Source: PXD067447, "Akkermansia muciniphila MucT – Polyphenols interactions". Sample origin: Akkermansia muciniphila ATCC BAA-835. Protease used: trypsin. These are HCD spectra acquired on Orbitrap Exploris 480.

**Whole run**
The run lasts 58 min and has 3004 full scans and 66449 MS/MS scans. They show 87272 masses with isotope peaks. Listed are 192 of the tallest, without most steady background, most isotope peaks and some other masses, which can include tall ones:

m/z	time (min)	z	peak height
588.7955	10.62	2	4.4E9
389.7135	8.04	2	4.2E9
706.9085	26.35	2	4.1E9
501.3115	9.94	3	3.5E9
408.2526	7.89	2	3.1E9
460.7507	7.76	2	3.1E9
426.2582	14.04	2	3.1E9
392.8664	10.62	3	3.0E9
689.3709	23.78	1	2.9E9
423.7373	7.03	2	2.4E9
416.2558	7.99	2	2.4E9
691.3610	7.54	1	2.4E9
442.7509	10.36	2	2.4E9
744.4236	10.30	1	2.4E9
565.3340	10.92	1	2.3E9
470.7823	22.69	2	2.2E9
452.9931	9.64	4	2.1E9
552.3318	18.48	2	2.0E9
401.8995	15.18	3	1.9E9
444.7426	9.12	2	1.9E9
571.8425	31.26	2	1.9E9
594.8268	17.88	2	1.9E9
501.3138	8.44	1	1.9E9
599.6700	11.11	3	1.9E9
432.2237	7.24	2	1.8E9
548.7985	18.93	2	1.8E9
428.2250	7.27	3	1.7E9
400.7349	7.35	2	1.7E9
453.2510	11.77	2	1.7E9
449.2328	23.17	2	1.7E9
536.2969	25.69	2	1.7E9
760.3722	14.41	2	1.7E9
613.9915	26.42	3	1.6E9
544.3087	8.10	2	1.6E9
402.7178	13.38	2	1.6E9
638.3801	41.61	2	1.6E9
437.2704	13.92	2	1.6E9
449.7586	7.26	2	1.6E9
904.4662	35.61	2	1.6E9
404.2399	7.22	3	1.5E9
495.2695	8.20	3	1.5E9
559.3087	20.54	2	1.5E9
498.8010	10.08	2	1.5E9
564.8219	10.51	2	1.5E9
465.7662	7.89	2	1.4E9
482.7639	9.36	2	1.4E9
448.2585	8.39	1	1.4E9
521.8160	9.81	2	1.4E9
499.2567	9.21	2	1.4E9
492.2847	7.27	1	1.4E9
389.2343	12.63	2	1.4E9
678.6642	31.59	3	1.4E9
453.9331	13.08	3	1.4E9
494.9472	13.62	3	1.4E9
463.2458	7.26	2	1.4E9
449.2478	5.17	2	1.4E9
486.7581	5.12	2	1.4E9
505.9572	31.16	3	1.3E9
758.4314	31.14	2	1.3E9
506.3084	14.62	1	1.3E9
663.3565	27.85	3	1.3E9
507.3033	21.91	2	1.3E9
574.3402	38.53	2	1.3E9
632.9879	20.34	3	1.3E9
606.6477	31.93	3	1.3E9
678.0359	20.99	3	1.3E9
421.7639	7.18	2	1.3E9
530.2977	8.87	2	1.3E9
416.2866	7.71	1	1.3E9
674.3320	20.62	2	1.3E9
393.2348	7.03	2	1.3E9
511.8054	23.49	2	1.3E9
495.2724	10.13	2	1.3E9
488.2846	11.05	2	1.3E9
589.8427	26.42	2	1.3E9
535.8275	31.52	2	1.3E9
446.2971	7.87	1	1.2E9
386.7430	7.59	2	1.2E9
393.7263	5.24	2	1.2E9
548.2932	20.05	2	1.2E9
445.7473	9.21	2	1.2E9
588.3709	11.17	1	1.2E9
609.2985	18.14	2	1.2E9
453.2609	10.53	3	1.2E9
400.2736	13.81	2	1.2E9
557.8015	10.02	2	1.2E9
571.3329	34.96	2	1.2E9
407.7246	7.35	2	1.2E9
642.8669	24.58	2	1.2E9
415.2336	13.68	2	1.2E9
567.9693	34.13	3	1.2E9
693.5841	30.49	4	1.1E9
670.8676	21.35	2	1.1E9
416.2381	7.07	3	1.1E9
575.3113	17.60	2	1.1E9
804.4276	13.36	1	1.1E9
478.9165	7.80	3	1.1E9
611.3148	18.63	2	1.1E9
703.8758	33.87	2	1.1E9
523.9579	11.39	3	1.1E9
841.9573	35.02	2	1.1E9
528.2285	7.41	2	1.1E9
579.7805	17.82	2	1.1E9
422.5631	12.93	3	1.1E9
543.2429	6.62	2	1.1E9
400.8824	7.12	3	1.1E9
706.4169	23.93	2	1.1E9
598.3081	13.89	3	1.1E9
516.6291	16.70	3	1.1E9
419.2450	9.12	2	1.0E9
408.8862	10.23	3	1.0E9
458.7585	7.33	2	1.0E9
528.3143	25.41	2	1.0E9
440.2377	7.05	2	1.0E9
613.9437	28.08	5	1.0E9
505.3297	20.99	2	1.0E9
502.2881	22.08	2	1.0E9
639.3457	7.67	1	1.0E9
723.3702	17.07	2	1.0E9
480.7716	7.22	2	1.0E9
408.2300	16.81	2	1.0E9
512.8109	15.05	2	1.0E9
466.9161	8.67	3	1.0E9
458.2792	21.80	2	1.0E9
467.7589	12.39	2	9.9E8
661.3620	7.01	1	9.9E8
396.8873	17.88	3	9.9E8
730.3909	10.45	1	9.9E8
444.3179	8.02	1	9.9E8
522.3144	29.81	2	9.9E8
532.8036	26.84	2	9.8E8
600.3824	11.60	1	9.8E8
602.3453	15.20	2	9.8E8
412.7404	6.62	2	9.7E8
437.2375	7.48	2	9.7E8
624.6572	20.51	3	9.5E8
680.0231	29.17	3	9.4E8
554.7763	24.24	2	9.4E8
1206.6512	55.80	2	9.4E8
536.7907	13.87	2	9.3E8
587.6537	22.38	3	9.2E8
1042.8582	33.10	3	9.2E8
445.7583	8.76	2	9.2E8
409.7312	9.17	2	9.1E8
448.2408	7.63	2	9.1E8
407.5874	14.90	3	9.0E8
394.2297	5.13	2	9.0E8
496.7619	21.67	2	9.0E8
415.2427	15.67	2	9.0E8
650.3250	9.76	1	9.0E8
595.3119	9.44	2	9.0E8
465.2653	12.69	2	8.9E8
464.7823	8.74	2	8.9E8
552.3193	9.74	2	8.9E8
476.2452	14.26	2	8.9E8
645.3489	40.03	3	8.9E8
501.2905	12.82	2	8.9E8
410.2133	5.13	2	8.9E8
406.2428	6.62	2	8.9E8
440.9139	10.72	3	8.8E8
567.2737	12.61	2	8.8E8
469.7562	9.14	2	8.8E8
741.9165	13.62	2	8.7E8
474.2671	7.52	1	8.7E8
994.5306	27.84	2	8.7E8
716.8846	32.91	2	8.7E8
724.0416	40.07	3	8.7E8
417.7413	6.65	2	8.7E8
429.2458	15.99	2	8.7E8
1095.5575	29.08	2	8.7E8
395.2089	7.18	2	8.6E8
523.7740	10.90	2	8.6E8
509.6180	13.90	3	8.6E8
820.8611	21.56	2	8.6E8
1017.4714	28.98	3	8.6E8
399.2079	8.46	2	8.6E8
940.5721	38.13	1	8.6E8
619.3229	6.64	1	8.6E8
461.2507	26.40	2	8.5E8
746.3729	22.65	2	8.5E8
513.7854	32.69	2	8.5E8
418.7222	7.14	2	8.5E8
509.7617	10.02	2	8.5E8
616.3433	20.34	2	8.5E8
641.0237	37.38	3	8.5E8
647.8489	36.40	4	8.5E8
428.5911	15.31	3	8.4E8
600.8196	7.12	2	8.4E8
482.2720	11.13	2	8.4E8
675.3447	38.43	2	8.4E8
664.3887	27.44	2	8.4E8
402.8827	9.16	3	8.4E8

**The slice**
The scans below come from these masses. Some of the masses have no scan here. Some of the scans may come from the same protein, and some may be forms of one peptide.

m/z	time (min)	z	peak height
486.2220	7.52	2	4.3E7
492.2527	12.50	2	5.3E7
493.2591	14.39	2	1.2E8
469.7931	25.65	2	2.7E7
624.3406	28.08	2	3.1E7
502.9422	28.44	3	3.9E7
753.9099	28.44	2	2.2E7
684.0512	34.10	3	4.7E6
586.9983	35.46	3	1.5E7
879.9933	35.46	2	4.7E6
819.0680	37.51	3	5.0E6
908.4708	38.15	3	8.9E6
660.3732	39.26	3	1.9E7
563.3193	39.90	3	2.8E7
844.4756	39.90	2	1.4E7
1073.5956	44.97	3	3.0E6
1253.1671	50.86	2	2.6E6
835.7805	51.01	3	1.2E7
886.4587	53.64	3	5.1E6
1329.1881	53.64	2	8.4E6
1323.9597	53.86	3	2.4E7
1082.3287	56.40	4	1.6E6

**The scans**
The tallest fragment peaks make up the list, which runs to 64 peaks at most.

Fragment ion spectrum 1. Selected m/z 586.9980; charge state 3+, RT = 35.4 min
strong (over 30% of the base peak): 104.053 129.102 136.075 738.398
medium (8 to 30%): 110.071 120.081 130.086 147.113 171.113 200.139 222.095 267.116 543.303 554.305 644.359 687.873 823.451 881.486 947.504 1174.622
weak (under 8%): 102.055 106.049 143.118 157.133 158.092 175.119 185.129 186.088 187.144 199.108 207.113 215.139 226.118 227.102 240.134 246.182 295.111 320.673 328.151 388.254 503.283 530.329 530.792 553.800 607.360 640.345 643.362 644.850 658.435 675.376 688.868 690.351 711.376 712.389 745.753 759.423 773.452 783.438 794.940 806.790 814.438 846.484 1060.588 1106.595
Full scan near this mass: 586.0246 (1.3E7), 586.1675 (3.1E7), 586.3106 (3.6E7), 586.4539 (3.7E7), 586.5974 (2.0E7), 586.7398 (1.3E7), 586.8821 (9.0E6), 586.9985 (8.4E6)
Peptide matches:
* LGLTSLNLC(pam)DKLLER [strong]
Protein: Aminotransferase (Amuc_1589, B2ULM2)
Peaks accounted for: y1 175.119, y4 530.329, y6 773.452, y7 947.504, y8 1060.588, y8²⁺ 530.792, y9 1174.622, y10²⁺ 644.359, y11²⁺ 687.873, y12²⁺ 738.398, y13²⁺ 794.940, y14²⁺ 823.451, b2 171.113, y1-NH3 158.092, y14-H2O²⁺ 814.438, a2 143.118, imm(E) 102.055

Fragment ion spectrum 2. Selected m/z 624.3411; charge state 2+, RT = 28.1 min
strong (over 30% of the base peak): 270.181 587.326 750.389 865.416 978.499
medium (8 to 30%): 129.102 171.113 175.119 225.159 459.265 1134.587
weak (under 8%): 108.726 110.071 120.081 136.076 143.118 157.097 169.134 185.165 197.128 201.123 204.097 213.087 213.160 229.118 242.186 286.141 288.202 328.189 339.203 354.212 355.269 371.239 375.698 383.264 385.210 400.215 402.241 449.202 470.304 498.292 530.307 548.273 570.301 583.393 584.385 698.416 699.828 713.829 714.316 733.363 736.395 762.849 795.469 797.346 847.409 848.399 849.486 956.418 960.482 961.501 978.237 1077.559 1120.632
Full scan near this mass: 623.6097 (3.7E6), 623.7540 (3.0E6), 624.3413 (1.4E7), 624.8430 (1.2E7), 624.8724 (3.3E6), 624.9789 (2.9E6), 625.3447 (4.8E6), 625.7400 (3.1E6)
Peptide matches:
* LGVIDYGAGNLR [very strong]
Protein: Imidazole glycerol phosphate synthase subunit HisH (hisH, B2UL24)
Peaks accounted for: y1 175.119, y2 288.202, y3 402.241, y4 459.265, y5 530.307, y6 587.326, y7 750.389, y7²⁺ 375.698, y8 865.416, y9 978.499, y10 1077.559, y11 1134.587, b2 171.113, b3 270.181, b4 383.264, b5 498.292, b10 960.482, y6-NH3 570.301, y7-NH3 733.363, y8-H2O 847.409, a2 143.118, a3 242.186, a4 355.269, internal-GV-CO 129.102, internal-GV 157.097, internal-VI-CO 185.165, internal-ID-CO 201.123, internal-VI 213.160, internal-ID 229.118, internal-VID 328.189, internal-GVID 385.210, internal-IDYG 449.202, imm(Y) 136.076

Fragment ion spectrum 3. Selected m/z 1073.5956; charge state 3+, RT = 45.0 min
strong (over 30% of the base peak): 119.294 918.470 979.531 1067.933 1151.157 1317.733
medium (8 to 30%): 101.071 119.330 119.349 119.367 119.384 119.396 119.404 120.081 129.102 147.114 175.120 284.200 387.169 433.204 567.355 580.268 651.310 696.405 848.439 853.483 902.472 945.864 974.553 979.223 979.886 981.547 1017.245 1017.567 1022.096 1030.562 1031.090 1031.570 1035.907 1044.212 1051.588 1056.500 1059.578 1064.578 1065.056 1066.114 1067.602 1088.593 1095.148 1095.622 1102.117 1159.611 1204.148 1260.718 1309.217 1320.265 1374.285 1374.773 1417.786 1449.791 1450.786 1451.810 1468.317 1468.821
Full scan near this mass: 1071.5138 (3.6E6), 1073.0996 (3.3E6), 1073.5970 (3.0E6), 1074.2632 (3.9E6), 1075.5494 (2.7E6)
Compared with scan 1, this peptide measures about 1459.79 Da heavier. Moved by the same mass, divided by the ion's charge: scan 1's y10²⁺ to 1374.285 (y25²⁺ here), y11²⁺ to 1417.786 (y26²⁺ here), y12²⁺ to 1468.317 (y27²⁺ here).
Peptide matches:
* LGLTSLNLCDKLLERYKVAAVPGIAFGNDK [very strong]
Protein: Aminotransferase (Amuc_1589, B2ULM2)
Peaks accounted for: y1 147.114, y4 433.204, y5 580.268, y6 651.310, y9 918.470, y10 1017.567, y11 1088.593, y12 1159.611, y16²⁺ 853.483, y18²⁺ 974.553, y19²⁺ 1031.090, y20²⁺ 1095.148, y22²⁺ 1204.148, y23²⁺ 1260.718, y24²⁺ 1317.733, y25²⁺ 1374.285, y26²⁺ 1417.786, y27²⁺ 1468.317, y29³⁺ 1035.907, b3 284.200, b19²⁺ 1066.114, b21²⁺ 1151.157, b25²⁺ 1320.265, y1-H2O 129.102, y24-NH3²⁺ 1309.217, b6-H2O 567.355, b18-NH3²⁺ 1022.096, precursor-H2O³⁺ 1067.602, precursor-NH3³⁺ 1067.933, imm(F) 120.081, y27²⁺ iso1 1468.821

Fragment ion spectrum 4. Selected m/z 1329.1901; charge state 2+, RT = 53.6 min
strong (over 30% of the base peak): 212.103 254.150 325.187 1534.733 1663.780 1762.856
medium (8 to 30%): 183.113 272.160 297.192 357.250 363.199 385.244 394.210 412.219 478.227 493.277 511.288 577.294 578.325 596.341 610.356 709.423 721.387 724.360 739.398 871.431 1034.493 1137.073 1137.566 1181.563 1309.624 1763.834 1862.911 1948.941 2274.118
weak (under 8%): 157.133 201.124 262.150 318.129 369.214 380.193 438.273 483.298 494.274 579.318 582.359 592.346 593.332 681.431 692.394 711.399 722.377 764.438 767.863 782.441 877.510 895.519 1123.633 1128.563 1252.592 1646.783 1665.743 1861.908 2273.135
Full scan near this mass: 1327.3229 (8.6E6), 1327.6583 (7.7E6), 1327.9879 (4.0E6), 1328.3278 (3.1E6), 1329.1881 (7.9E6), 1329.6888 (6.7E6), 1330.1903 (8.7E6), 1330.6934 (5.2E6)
Peptide matches:
* LSAIPNISVVEPQGAFYFFVDTSR [very strong]
Protein: Aminotransferase (Amuc_1589, B2ULM2)
Peaks accounted for: y2 262.150, y3 363.199, y4 478.227, y5 577.294, y6 724.360, y7 871.431, y8 1034.493, y9 1181.563, y10 1252.592, y11 1309.624, y13 1534.733, y13²⁺ 767.863, y14 1663.780, y15 1762.856, y16 1861.908, y17 1948.941, y20 2273.135, y20²⁺ 1137.073, b2 201.124, b3 272.160, b4 385.244, b6 596.341, b7 709.423, b9 895.519, b11 1123.633, y20-NH3²⁺ 1128.563, b2-H2O 183.113, b3-H2O 254.150, b6-H2O 578.325, b6-NH3 579.318, b7-NH3 692.394, b9-H2O 877.510, a4 357.250, a7 681.431, internal-PN 212.103, internal-IPN 325.187, internal-SAIP 369.214, internal-FFV 394.210, internal-PNIS 412.219, internal-IPNI 438.273, internal-PNISV 511.288, internal-PNISVV 610.356, y20²⁺ iso1 1137.566, y16 iso1 1862.911

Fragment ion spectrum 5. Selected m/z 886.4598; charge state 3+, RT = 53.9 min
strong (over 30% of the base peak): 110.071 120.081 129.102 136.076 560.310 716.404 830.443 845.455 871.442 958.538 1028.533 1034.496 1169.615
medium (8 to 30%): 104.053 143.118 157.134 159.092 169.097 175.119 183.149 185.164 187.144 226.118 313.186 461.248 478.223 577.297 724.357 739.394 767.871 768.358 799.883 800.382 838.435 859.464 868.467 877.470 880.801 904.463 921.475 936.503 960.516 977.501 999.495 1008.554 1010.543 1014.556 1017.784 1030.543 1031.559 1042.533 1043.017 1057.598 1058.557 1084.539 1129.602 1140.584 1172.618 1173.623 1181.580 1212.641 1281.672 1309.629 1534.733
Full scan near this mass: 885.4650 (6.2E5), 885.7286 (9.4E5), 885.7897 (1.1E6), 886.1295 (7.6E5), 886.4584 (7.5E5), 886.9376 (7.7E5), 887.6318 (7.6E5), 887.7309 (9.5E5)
The same neutral mass as scan 4, in a different charge state and at about the same time. The peaks in common include that scan's y5, y6, y7, y8, y9, y11, y13 and y13²⁺.
Peptide matches:
* LSAIPNISVVEPQGAFYFFVDTSR [strong]
Protein: Aminotransferase (Amuc_1589, B2ULM2)
Peaks accounted for: y1 175.119, y4 478.223, y5 577.297, y6 724.357, y7 871.442, y8 1034.496, y9 1181.580, y11 1309.629, y13 1534.733, y13²⁺ 767.871, imm(F) 120.081, imm(Y) 136.076
Likely co-fragmented peptide: MNIGVLNSGGDSPGLNAVIEGVVGAASR [z=3] - y5 461.248, y8 716.404, y9 845.455, y10 958.538, y11 1057.598

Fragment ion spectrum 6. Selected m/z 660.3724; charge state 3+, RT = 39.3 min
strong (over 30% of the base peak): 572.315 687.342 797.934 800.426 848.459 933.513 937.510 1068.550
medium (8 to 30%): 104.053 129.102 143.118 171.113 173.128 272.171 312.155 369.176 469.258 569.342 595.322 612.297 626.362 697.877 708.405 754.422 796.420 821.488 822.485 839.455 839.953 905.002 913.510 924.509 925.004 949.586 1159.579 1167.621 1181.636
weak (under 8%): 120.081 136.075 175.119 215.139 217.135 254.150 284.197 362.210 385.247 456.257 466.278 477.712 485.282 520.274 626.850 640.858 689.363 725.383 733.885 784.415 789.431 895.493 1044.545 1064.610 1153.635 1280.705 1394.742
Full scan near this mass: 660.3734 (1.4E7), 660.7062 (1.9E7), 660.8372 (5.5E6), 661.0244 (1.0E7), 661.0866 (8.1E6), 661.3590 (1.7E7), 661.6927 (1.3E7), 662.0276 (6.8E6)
Relative to scan 1, the neutral mass is about 220.12 Da heavier. The peaks in common include scan 1's b2. Shifted by that mass, divided by the ion's charge: scan 1's y7 to 1167.621 (y9 here), y8 to 1280.705 (y10 here), y8²⁺ to 640.858 (y10²⁺ here), y9 to 1394.742 (y11 here), y10²⁺ to 754.422 (y12²⁺ here).
Peptide matches:
* LGLTSLNLCDKLLERYK [very strong]
Protein: Aminotransferase (Amuc_1589, B2ULM2)
Peaks accounted for: y3 466.278, y4 595.322, y5 708.405, y6 821.488, y7 949.586, y8 1064.610, y9 1167.621, y10 1280.705, y10²⁺ 640.858, y11 1394.742, y11²⁺ 697.877, y12²⁺ 754.422, y13²⁺ 797.934, y14²⁺ 848.459, y15²⁺ 905.002, y16²⁺ 933.513, b2 171.113, b3 284.197, b4 385.247, y1-H2O 129.102, y11-NH3²⁺ 689.363, y14-H2O²⁺ 839.455, y14-NH3²⁺ 839.953, y16-H2O²⁺ 924.509, y16-NH3²⁺ 925.004, a2 143.118, internal-LT 215.139, imm(Y) 136.075
Likely co-fragmented peptide: RGIEIGPVDMLIDSNVPR [z=3] - y1 175.119, y2 272.171, b4 456.257, y4 485.282, b5 569.342, y5 572.315, b6 626.362, y6 687.342, y7 800.426, b8 822.485, y8 913.510, b9 937.510, y9 1044.545, b10 1068.550, y10 1159.579, b11 1181.636

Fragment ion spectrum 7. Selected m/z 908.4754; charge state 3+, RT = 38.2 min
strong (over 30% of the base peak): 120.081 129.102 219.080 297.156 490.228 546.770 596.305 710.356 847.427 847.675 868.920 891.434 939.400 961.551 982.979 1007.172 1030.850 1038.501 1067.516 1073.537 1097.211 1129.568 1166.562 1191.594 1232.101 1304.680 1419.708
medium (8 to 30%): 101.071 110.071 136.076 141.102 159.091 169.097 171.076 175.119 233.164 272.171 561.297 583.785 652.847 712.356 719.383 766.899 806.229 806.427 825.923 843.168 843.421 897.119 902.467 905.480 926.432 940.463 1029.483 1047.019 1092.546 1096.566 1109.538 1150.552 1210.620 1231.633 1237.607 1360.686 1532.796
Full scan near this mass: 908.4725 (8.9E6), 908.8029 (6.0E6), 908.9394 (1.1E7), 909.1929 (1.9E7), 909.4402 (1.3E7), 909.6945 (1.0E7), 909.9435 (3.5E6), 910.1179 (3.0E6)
Peptide matches:
* TPEDAAGVTHLVLPGVGAFGDCAEKLR [strong]
Protein: Imidazole glycerol phosphate synthase subunit HisH (hisH, B2UL24)
Peaks accounted for: y1 175.119, y6 719.383, y8 891.434, y9 1038.501, y10 1109.538, y11 1166.562, y11²⁺ 583.785, y14 1419.708, y14²⁺ 710.356, y15 1532.796, y15²⁺ 766.899, b10²⁺ 490.228, b11²⁺ 546.770, b12 1191.594, b12²⁺ 596.305, b13 1304.680, b13²⁺ 652.847, precursor-H2O³⁺ 902.467, imm(H) 110.071, imm(F) 120.081

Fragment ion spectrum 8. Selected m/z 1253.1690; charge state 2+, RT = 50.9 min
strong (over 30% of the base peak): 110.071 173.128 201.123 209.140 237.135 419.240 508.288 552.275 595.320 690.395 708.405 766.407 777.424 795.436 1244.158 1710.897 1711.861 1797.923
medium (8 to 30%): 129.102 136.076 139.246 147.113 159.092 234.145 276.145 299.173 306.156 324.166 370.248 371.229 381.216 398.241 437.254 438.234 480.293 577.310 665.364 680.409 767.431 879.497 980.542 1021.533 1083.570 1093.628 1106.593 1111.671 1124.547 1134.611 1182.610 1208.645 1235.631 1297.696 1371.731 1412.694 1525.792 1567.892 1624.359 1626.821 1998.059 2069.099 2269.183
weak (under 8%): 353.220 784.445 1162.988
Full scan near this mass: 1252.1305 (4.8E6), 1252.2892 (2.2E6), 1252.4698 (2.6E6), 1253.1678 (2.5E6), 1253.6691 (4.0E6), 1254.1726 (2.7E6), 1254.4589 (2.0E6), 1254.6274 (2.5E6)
Peptide matches:
* HVSIASLSPELYDLTITINGFSK [very strong]
Protein: Aminotransferase (Amuc_1589, B2ULM2)
Peaks accounted for: y1 147.113, y2 234.145, y3 381.216, y4 438.234, y5 552.275, y6 665.364, y7 766.407, y8 879.497, y9 980.542, y10 1093.628, y11 1208.645, y12 1371.731, y15 1710.897, y16 1797.923, y18 1998.059, y19 2069.099, y21 2269.183, b2 237.135, b3 324.166, b4 437.254, b5 508.288, b6 595.320, b7 708.405, b8 795.436, b10 1021.533, b11 1134.611, b12 1297.696, b13 1412.694, b14 1525.792, b15 1626.821, y1-H2O 129.102, b3-H2O 306.156, b4-H2O 419.240, b6-H2O 577.310, b7-H2O 690.395, b8-H2O 777.424, a2 209.140, a5 480.293, a7 680.409, precursor-H2O²⁺ 1244.158, internal-SI-CO 173.128, internal-SI 201.123, internal-VSIA 371.229, imm(H) 110.071, imm(Y) 136.076

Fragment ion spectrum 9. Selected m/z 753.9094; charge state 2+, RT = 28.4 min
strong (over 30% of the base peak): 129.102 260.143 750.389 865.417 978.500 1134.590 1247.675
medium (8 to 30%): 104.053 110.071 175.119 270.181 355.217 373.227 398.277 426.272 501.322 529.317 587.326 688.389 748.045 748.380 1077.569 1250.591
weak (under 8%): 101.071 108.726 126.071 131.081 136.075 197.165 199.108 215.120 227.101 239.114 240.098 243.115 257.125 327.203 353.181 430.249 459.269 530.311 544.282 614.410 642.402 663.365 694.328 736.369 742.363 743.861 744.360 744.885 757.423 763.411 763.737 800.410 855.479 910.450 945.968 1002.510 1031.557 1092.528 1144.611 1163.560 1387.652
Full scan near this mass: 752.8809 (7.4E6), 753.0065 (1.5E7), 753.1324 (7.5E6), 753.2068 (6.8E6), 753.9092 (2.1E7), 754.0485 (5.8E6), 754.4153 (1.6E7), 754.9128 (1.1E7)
Compared with scan 2, the neutral mass is about 259.14 Da heavier. Shared peaks include that scan's y1, y4, y6, y7, y8, y9, y10 and y11. Moved by the same mass: that scan's b2 to 430.249 (b4 here), b3 to 529.317 (b5 here), b4 to 642.402 (b6 here), b5 to 757.423 (b7 here).
Peptide matches:
* MKLGVIDYGAGNLR [very strong]
Protein: Imidazole glycerol phosphate synthase subunit HisH (hisH, B2UL24)
Peaks accounted for: y1 175.119, y4 459.269, y6 587.326, y7 750.389, y8 865.417, y9 978.500, y10 1077.569, y11 1134.590, y12 1247.675, y13²⁺ 688.389, b2 260.143, b3 373.227, b4 430.249, b5 529.317, b6 642.402, b7 757.423, b2-NH3 243.115, b3-H2O 355.217, b11-H2O²⁺ 544.282, a5 501.322, a6 614.410, internal-LGV 270.181, internal-KLGV 398.277, imm(M) 104.053, imm(Y) 136.075

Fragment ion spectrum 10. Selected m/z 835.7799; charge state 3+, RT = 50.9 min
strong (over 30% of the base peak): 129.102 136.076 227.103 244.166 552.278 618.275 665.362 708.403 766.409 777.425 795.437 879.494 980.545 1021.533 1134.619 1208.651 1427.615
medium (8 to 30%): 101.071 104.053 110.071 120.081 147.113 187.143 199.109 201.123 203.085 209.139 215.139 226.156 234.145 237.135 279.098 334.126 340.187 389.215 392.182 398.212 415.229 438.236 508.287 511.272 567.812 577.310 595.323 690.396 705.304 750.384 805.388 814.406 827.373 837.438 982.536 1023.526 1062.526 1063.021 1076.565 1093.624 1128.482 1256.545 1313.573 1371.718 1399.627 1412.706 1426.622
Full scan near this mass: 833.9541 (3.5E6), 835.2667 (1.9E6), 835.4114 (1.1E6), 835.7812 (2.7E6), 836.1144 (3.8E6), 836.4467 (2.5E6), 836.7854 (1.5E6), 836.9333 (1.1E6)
Same neutral mass as scan 8, in a different charge state and at about the same time. Shared peaks include scan 8's y5, y6, y7, y8, y9, y10, y11 and y12.
Peptide matches:
* HVSIASLSPELYDLTITINGFSK [very strong]
Protein: Aminotransferase (Amuc_1589, B2ULM2)
Peaks accounted for: y1 147.113, y2 234.145, y4 438.236, y5 552.278, y6 665.362, y7 766.409, y8 879.494, y9 980.545, y10 1093.624, y11 1208.651, y12 1371.718, b2 237.135, b5 508.287, b6 595.323, b7 708.403, b8 795.437, b10 1021.533, b10²⁺ 511.272, b11 1134.619, b11²⁺ 567.812, b13 1412.706, y1-H2O 129.102, b6-H2O 577.310, b7-H2O 690.396, b8-H2O 777.425, b8-H2O²⁺ 389.215, a2 209.139, internal-LT-CO 187.143, internal-PE-CO 199.109, internal-SI 201.123, internal-LT 215.139, internal-PE 227.103, internal-YD 279.098, internal-PEL 340.187, internal-LYD 392.182, internal-PELYD 618.275, imm(H) 110.071, imm(F) 120.081, imm(Y) 136.076

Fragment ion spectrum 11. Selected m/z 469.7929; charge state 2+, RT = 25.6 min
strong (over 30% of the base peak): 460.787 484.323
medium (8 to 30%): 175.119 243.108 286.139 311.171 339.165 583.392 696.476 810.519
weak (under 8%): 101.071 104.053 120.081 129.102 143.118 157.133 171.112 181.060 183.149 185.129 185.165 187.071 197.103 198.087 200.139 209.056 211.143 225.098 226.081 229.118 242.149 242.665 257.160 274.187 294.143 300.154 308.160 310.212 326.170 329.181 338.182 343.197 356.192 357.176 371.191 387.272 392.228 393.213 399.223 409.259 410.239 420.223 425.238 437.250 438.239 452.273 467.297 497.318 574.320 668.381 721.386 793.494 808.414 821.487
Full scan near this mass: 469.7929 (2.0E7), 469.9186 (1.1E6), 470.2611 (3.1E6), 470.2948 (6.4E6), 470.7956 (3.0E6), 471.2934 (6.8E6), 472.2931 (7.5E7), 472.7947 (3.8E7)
Peptide matches:
* QNLVPLVR [very strong]
Protein: Imidazole glycerol phosphate synthase subunit HisH (hisH, B2UL24)
Peaks accounted for: y1 175.119, y2 274.187, y3 387.272, y4 484.323, y4²⁺ 242.665, y5 583.392, y6 696.476, y7 810.519, b2 243.108, b3 356.192, y2-NH3 257.160, y4-NH3 467.297, y7-NH3 793.494, b2-H2O 225.098, b2-NH3 226.081, b3-H2O 338.182, b3-NH3 339.165, b4-H2O 437.250, a1 101.071, precursor-H2O²⁺ 460.787, internal-PL-CO 183.149, internal-PL 211.143, internal-LVP 310.212

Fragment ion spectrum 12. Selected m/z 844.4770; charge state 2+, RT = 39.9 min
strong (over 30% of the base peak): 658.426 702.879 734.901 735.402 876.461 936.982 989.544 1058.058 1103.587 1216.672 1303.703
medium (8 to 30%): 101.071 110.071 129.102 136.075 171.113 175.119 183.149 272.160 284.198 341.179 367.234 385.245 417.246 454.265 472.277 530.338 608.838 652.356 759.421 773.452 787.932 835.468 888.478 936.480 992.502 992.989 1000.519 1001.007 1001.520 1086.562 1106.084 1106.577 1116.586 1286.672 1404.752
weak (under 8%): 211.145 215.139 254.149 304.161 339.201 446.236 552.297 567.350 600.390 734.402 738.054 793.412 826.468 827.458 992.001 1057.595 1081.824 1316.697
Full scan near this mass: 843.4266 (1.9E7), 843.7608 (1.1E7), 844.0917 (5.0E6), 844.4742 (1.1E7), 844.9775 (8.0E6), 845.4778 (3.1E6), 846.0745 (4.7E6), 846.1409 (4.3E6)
Against scan 1, this peptide measures about 71.03 Da lighter. The peaks in common include scan 1's b2, y1 and y6. Shifted by that mass, divided by the ion's charge: that scan's y7 to 876.461, y8 to 989.544, y9 to 1103.587, y10²⁺ to 608.838, y11²⁺ to 652.356.
Peptide matches:
* LGLTSLNLCDKLLER [very strong]
Protein: Aminotransferase (Amuc_1589, B2ULM2)
Peaks accounted for: y1 175.119, y2 304.161, y3 417.246, y5 658.426, y6 773.452, y7 876.461, y8 989.544, y9 1103.587, y9²⁺ 552.297, y10 1216.672, y10²⁺ 608.838, y11 1303.703, y11²⁺ 652.356, y12 1404.752, y12²⁺ 702.879, y13²⁺ 759.421, y14²⁺ 787.932, b2 171.113, b3 284.198, b4 385.245, b5 472.277, y9-NH3 1086.562, y11-NH3 1286.672, b4-H2O 367.234, b5-H2O 454.265, b6-H2O 567.350, precursor-H2O²⁺ 835.468, internal-LT 215.139, internal-GLT-H2O 254.149, internal-GLT 272.160

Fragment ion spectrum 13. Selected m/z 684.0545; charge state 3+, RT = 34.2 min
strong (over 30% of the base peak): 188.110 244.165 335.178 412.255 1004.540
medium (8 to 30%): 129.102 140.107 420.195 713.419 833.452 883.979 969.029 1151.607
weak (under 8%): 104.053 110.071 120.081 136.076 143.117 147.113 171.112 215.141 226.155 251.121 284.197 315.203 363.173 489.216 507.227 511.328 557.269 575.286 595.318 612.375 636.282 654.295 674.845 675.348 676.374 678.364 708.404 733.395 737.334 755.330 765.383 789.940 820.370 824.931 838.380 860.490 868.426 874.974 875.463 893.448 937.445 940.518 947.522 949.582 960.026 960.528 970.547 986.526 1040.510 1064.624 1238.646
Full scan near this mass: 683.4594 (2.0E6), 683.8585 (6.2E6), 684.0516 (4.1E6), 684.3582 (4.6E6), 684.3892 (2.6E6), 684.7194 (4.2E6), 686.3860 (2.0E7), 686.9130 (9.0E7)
Relative to scan 6, the neutral mass is about 71.05 Da heavier. Recurring here: that scan's b2, b3, y4, y5 and y7. Shifted by that mass, divided by the ion's charge: scan 6's y9 to 1238.646, y10²⁺ to 676.374, y11²⁺ to 733.395, y12²⁺ to 789.940, y13²⁺ to 833.452.
Peptide matches:
* LGLTSLNLC(pam)DKLLERYK [strong]
Protein: Aminotransferase (Amuc_1589, B2ULM2)
Peaks accounted for: y1 147.113, y4 595.318, y5 708.404, y7 949.582, y9 1238.646, y10²⁺ 676.374, y11²⁺ 733.395, y12²⁺ 789.940, y13²⁺ 833.452, y14²⁺ 883.979, y15²⁺ 940.518, y16²⁺ 969.029, b2 171.112, b3 284.197, b9 986.526, y1-H2O 129.102, y14-H2O²⁺ 874.974, y14-NH3²⁺ 875.463, y16-H2O²⁺ 960.026, a2 143.117, imm(Y) 136.076, y16-H2O²⁺ iso1 960.528

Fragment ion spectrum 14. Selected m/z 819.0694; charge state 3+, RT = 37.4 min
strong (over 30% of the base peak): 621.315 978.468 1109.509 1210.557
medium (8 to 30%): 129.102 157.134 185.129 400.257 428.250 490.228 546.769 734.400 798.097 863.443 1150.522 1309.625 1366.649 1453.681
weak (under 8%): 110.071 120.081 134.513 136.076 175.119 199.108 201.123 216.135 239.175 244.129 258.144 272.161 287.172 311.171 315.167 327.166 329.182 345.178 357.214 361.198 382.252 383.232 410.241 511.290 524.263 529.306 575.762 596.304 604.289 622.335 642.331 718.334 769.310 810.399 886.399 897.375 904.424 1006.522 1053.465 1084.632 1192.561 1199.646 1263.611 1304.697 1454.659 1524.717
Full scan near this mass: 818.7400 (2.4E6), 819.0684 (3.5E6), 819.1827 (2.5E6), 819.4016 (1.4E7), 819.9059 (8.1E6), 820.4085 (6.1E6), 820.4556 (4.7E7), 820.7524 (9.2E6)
Peptide matches:
* TPEDAAGVTHLVLPGVGAFGDCAEK selected as M+1 [strong]
Protein: Imidazole glycerol phosphate synthase subunit HisH (hisH, B2UL24)
Peaks accounted for: y7 769.310, y9 897.375, y11 1053.465, y12 1150.522, y12²⁺ 575.762, y13 1263.611, y21²⁺ 1006.522, b2 199.108, b10²⁺ 490.228, b11²⁺ 546.769, b12²⁺ 596.304, b13 1304.697, y1-H2O 129.102, y2-H2O 258.144, y3-H2O 329.182, imm(H) 110.071, imm(F) 120.081

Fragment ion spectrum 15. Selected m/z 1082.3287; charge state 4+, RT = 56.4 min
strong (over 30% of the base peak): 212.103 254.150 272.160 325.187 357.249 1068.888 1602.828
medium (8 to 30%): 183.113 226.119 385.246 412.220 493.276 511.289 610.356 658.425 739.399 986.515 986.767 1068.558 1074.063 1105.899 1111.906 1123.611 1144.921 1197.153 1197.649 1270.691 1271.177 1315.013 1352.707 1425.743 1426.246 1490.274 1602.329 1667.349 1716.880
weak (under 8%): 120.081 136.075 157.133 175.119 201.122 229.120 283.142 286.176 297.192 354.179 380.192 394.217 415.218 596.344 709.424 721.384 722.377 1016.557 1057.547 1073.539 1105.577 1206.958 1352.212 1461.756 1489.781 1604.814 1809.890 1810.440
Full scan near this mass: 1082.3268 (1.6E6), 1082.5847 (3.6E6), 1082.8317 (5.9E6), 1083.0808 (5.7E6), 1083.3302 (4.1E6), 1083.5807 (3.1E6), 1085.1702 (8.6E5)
Relative to scan 4, this peptide measures about 1668.92 Da heavier. Shared peaks include scan 4's b2, b3, b4, b6 and b7. Shifted by that mass, divided by the ion's charge: scan 4's y13²⁺ to 1602.329 (y28²⁺ here).
Peptide matches:
* LSAIPNISVVEPQGAFYFFVDTSRLGLTSLNLCDKLLER [strong]
Protein: Aminotransferase (Amuc_1589, B2ULM2)
Peaks accounted for: y1 175.119, y5 658.425, y18²⁺ 1016.557, y19²⁺ 1074.063, y20²⁺ 1123.611, y21²⁺ 1197.153, y22²⁺ 1270.691, y23²⁺ 1352.212, y24²⁺ 1425.743, y26²⁺ 1489.781, y28²⁺ 1602.329, y28³⁺ 1068.558, b2 201.122, b3 272.160, b4 385.246, b6 596.344, b7 709.424, b27²⁺ 1461.756, b2-H2O 183.113, b3-H2O 254.150, a4 357.249, internal-PQG 283.142, internal-SVV 286.176, internal-IPN 325.187, internal-PQGA 354.179, internal-PNIS 412.220, internal-SVVE 415.218, internal-PNISV 511.289, internal-PNISVV 610.356, imm(F) 120.081, imm(Y) 136.075, y28³⁺ iso1 1068.888, y21²⁺ iso1 1197.649, y23²⁺ iso1 1352.707, y24²⁺ iso1 1426.246, y26²⁺ iso1 1490.274

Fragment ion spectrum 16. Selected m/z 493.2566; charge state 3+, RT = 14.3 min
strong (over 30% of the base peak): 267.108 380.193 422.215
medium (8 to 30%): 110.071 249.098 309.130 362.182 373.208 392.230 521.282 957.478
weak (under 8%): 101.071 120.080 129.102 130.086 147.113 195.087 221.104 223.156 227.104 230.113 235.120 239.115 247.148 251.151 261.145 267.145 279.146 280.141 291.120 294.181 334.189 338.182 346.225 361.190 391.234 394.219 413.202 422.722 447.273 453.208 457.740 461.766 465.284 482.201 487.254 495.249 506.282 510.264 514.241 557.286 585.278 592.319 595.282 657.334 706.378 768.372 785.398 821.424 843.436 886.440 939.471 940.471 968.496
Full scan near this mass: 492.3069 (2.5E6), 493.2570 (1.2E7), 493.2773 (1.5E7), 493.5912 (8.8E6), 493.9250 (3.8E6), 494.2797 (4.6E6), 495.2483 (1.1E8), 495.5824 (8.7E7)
Peptide matches:
* HGNLVATQFHPEK [very strong]
Protein: Imidazole glycerol phosphate synthase subunit HisH (hisH, B2UL24)
Peaks accounted for: y1 147.113, y3 373.208, y4 510.264, y5 657.334, y6 785.398, y7 886.440, y8 957.478, b2 195.087, b3 309.130, b4 422.215, b5 521.282, b5²⁺ 261.145, b6 592.319, b8 821.424, b9 968.496, y1-H2O 129.102, y1-NH3 130.086, y6-NH3 768.372, y8-H2O 939.471, b3-H2O 291.120, b7-H2O²⁺ 338.182, a4 394.219, precursor-H2O³⁺ 487.254, internal-TQFH 514.241, imm(Q) 101.071, imm(H) 110.071, imm(F) 120.080
Likely co-fragmented peptide: AAHSDIPFK [z=2] - b3 280.141, y2 294.181, y3 391.234, b5 482.201, b6 595.282, y6 706.378, y7 843.436

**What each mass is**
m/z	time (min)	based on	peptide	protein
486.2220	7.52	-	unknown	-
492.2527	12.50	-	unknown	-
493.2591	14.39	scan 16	HGNLVATQFHPEK	hisH
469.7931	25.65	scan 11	QNLVPLVR	hisH
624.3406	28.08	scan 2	LGVIDYGAGNLR	hisH
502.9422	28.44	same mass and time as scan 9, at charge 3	MKLGVIDYGAGNLR	hisH
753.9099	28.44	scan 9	MKLGVIDYGAGNLR	hisH
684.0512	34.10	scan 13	LGLTSLNLC(pam)DKLLERYK	Aminotransferase (B2ULM2)
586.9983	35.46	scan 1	LGLTSLNLC(pam)DKLLER	Aminotransferase (B2ULM2)
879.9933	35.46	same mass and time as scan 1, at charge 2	LGLTSLNLC(pam)DKLLER	Aminotransferase (B2ULM2)
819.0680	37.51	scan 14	TPEDAAGVTHLVLPGVGAFGDCAEK selected as M+1	hisH
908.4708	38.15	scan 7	TPEDAAGVTHLVLPGVGAFGDCAEKLR	hisH
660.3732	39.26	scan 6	LGLTSLNLCDKLLERYK	Aminotransferase (B2ULM2)
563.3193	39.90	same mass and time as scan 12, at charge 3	LGLTSLNLCDKLLER	Aminotransferase (B2ULM2)
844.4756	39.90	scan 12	LGLTSLNLCDKLLER	Aminotransferase (B2ULM2)
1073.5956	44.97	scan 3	LGLTSLNLCDKLLERYKVAAVPGIAFGNDK	Aminotransferase (B2ULM2)
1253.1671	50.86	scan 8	HVSIASLSPELYDLTITINGFSK	Aminotransferase (B2ULM2)
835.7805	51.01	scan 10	HVSIASLSPELYDLTITINGFSK	Aminotransferase (B2ULM2)
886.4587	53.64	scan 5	LSAIPNISVVEPQGAFYFFVDTSR	Aminotransferase (B2ULM2)
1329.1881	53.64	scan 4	LSAIPNISVVEPQGAFYFFVDTSR	Aminotransferase (B2ULM2)
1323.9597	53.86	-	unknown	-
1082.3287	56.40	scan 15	LSAIPNISVVEPQGAFYFFVDTSRLGLTSLNLCDKLLER	Aminotransferase (B2ULM2)

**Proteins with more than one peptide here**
- Scans 1, 3, 4, 5, 6, 8, 10, 12, 13 and 15: 6 peptides of Aminotransferase (Amuc_1589, B2ULM2). These scans cover residues 216-238 and 308-361 of its 388 residues.
- Scans 2, 7, 9, 11, 14 and 16: 6 peptides of Imidazole glycerol phosphate synthase subunit HisH (hisH, B2UL24). These scans cover residues 1-14, 32-58, 60-67 and 175-187 of its 202 residues.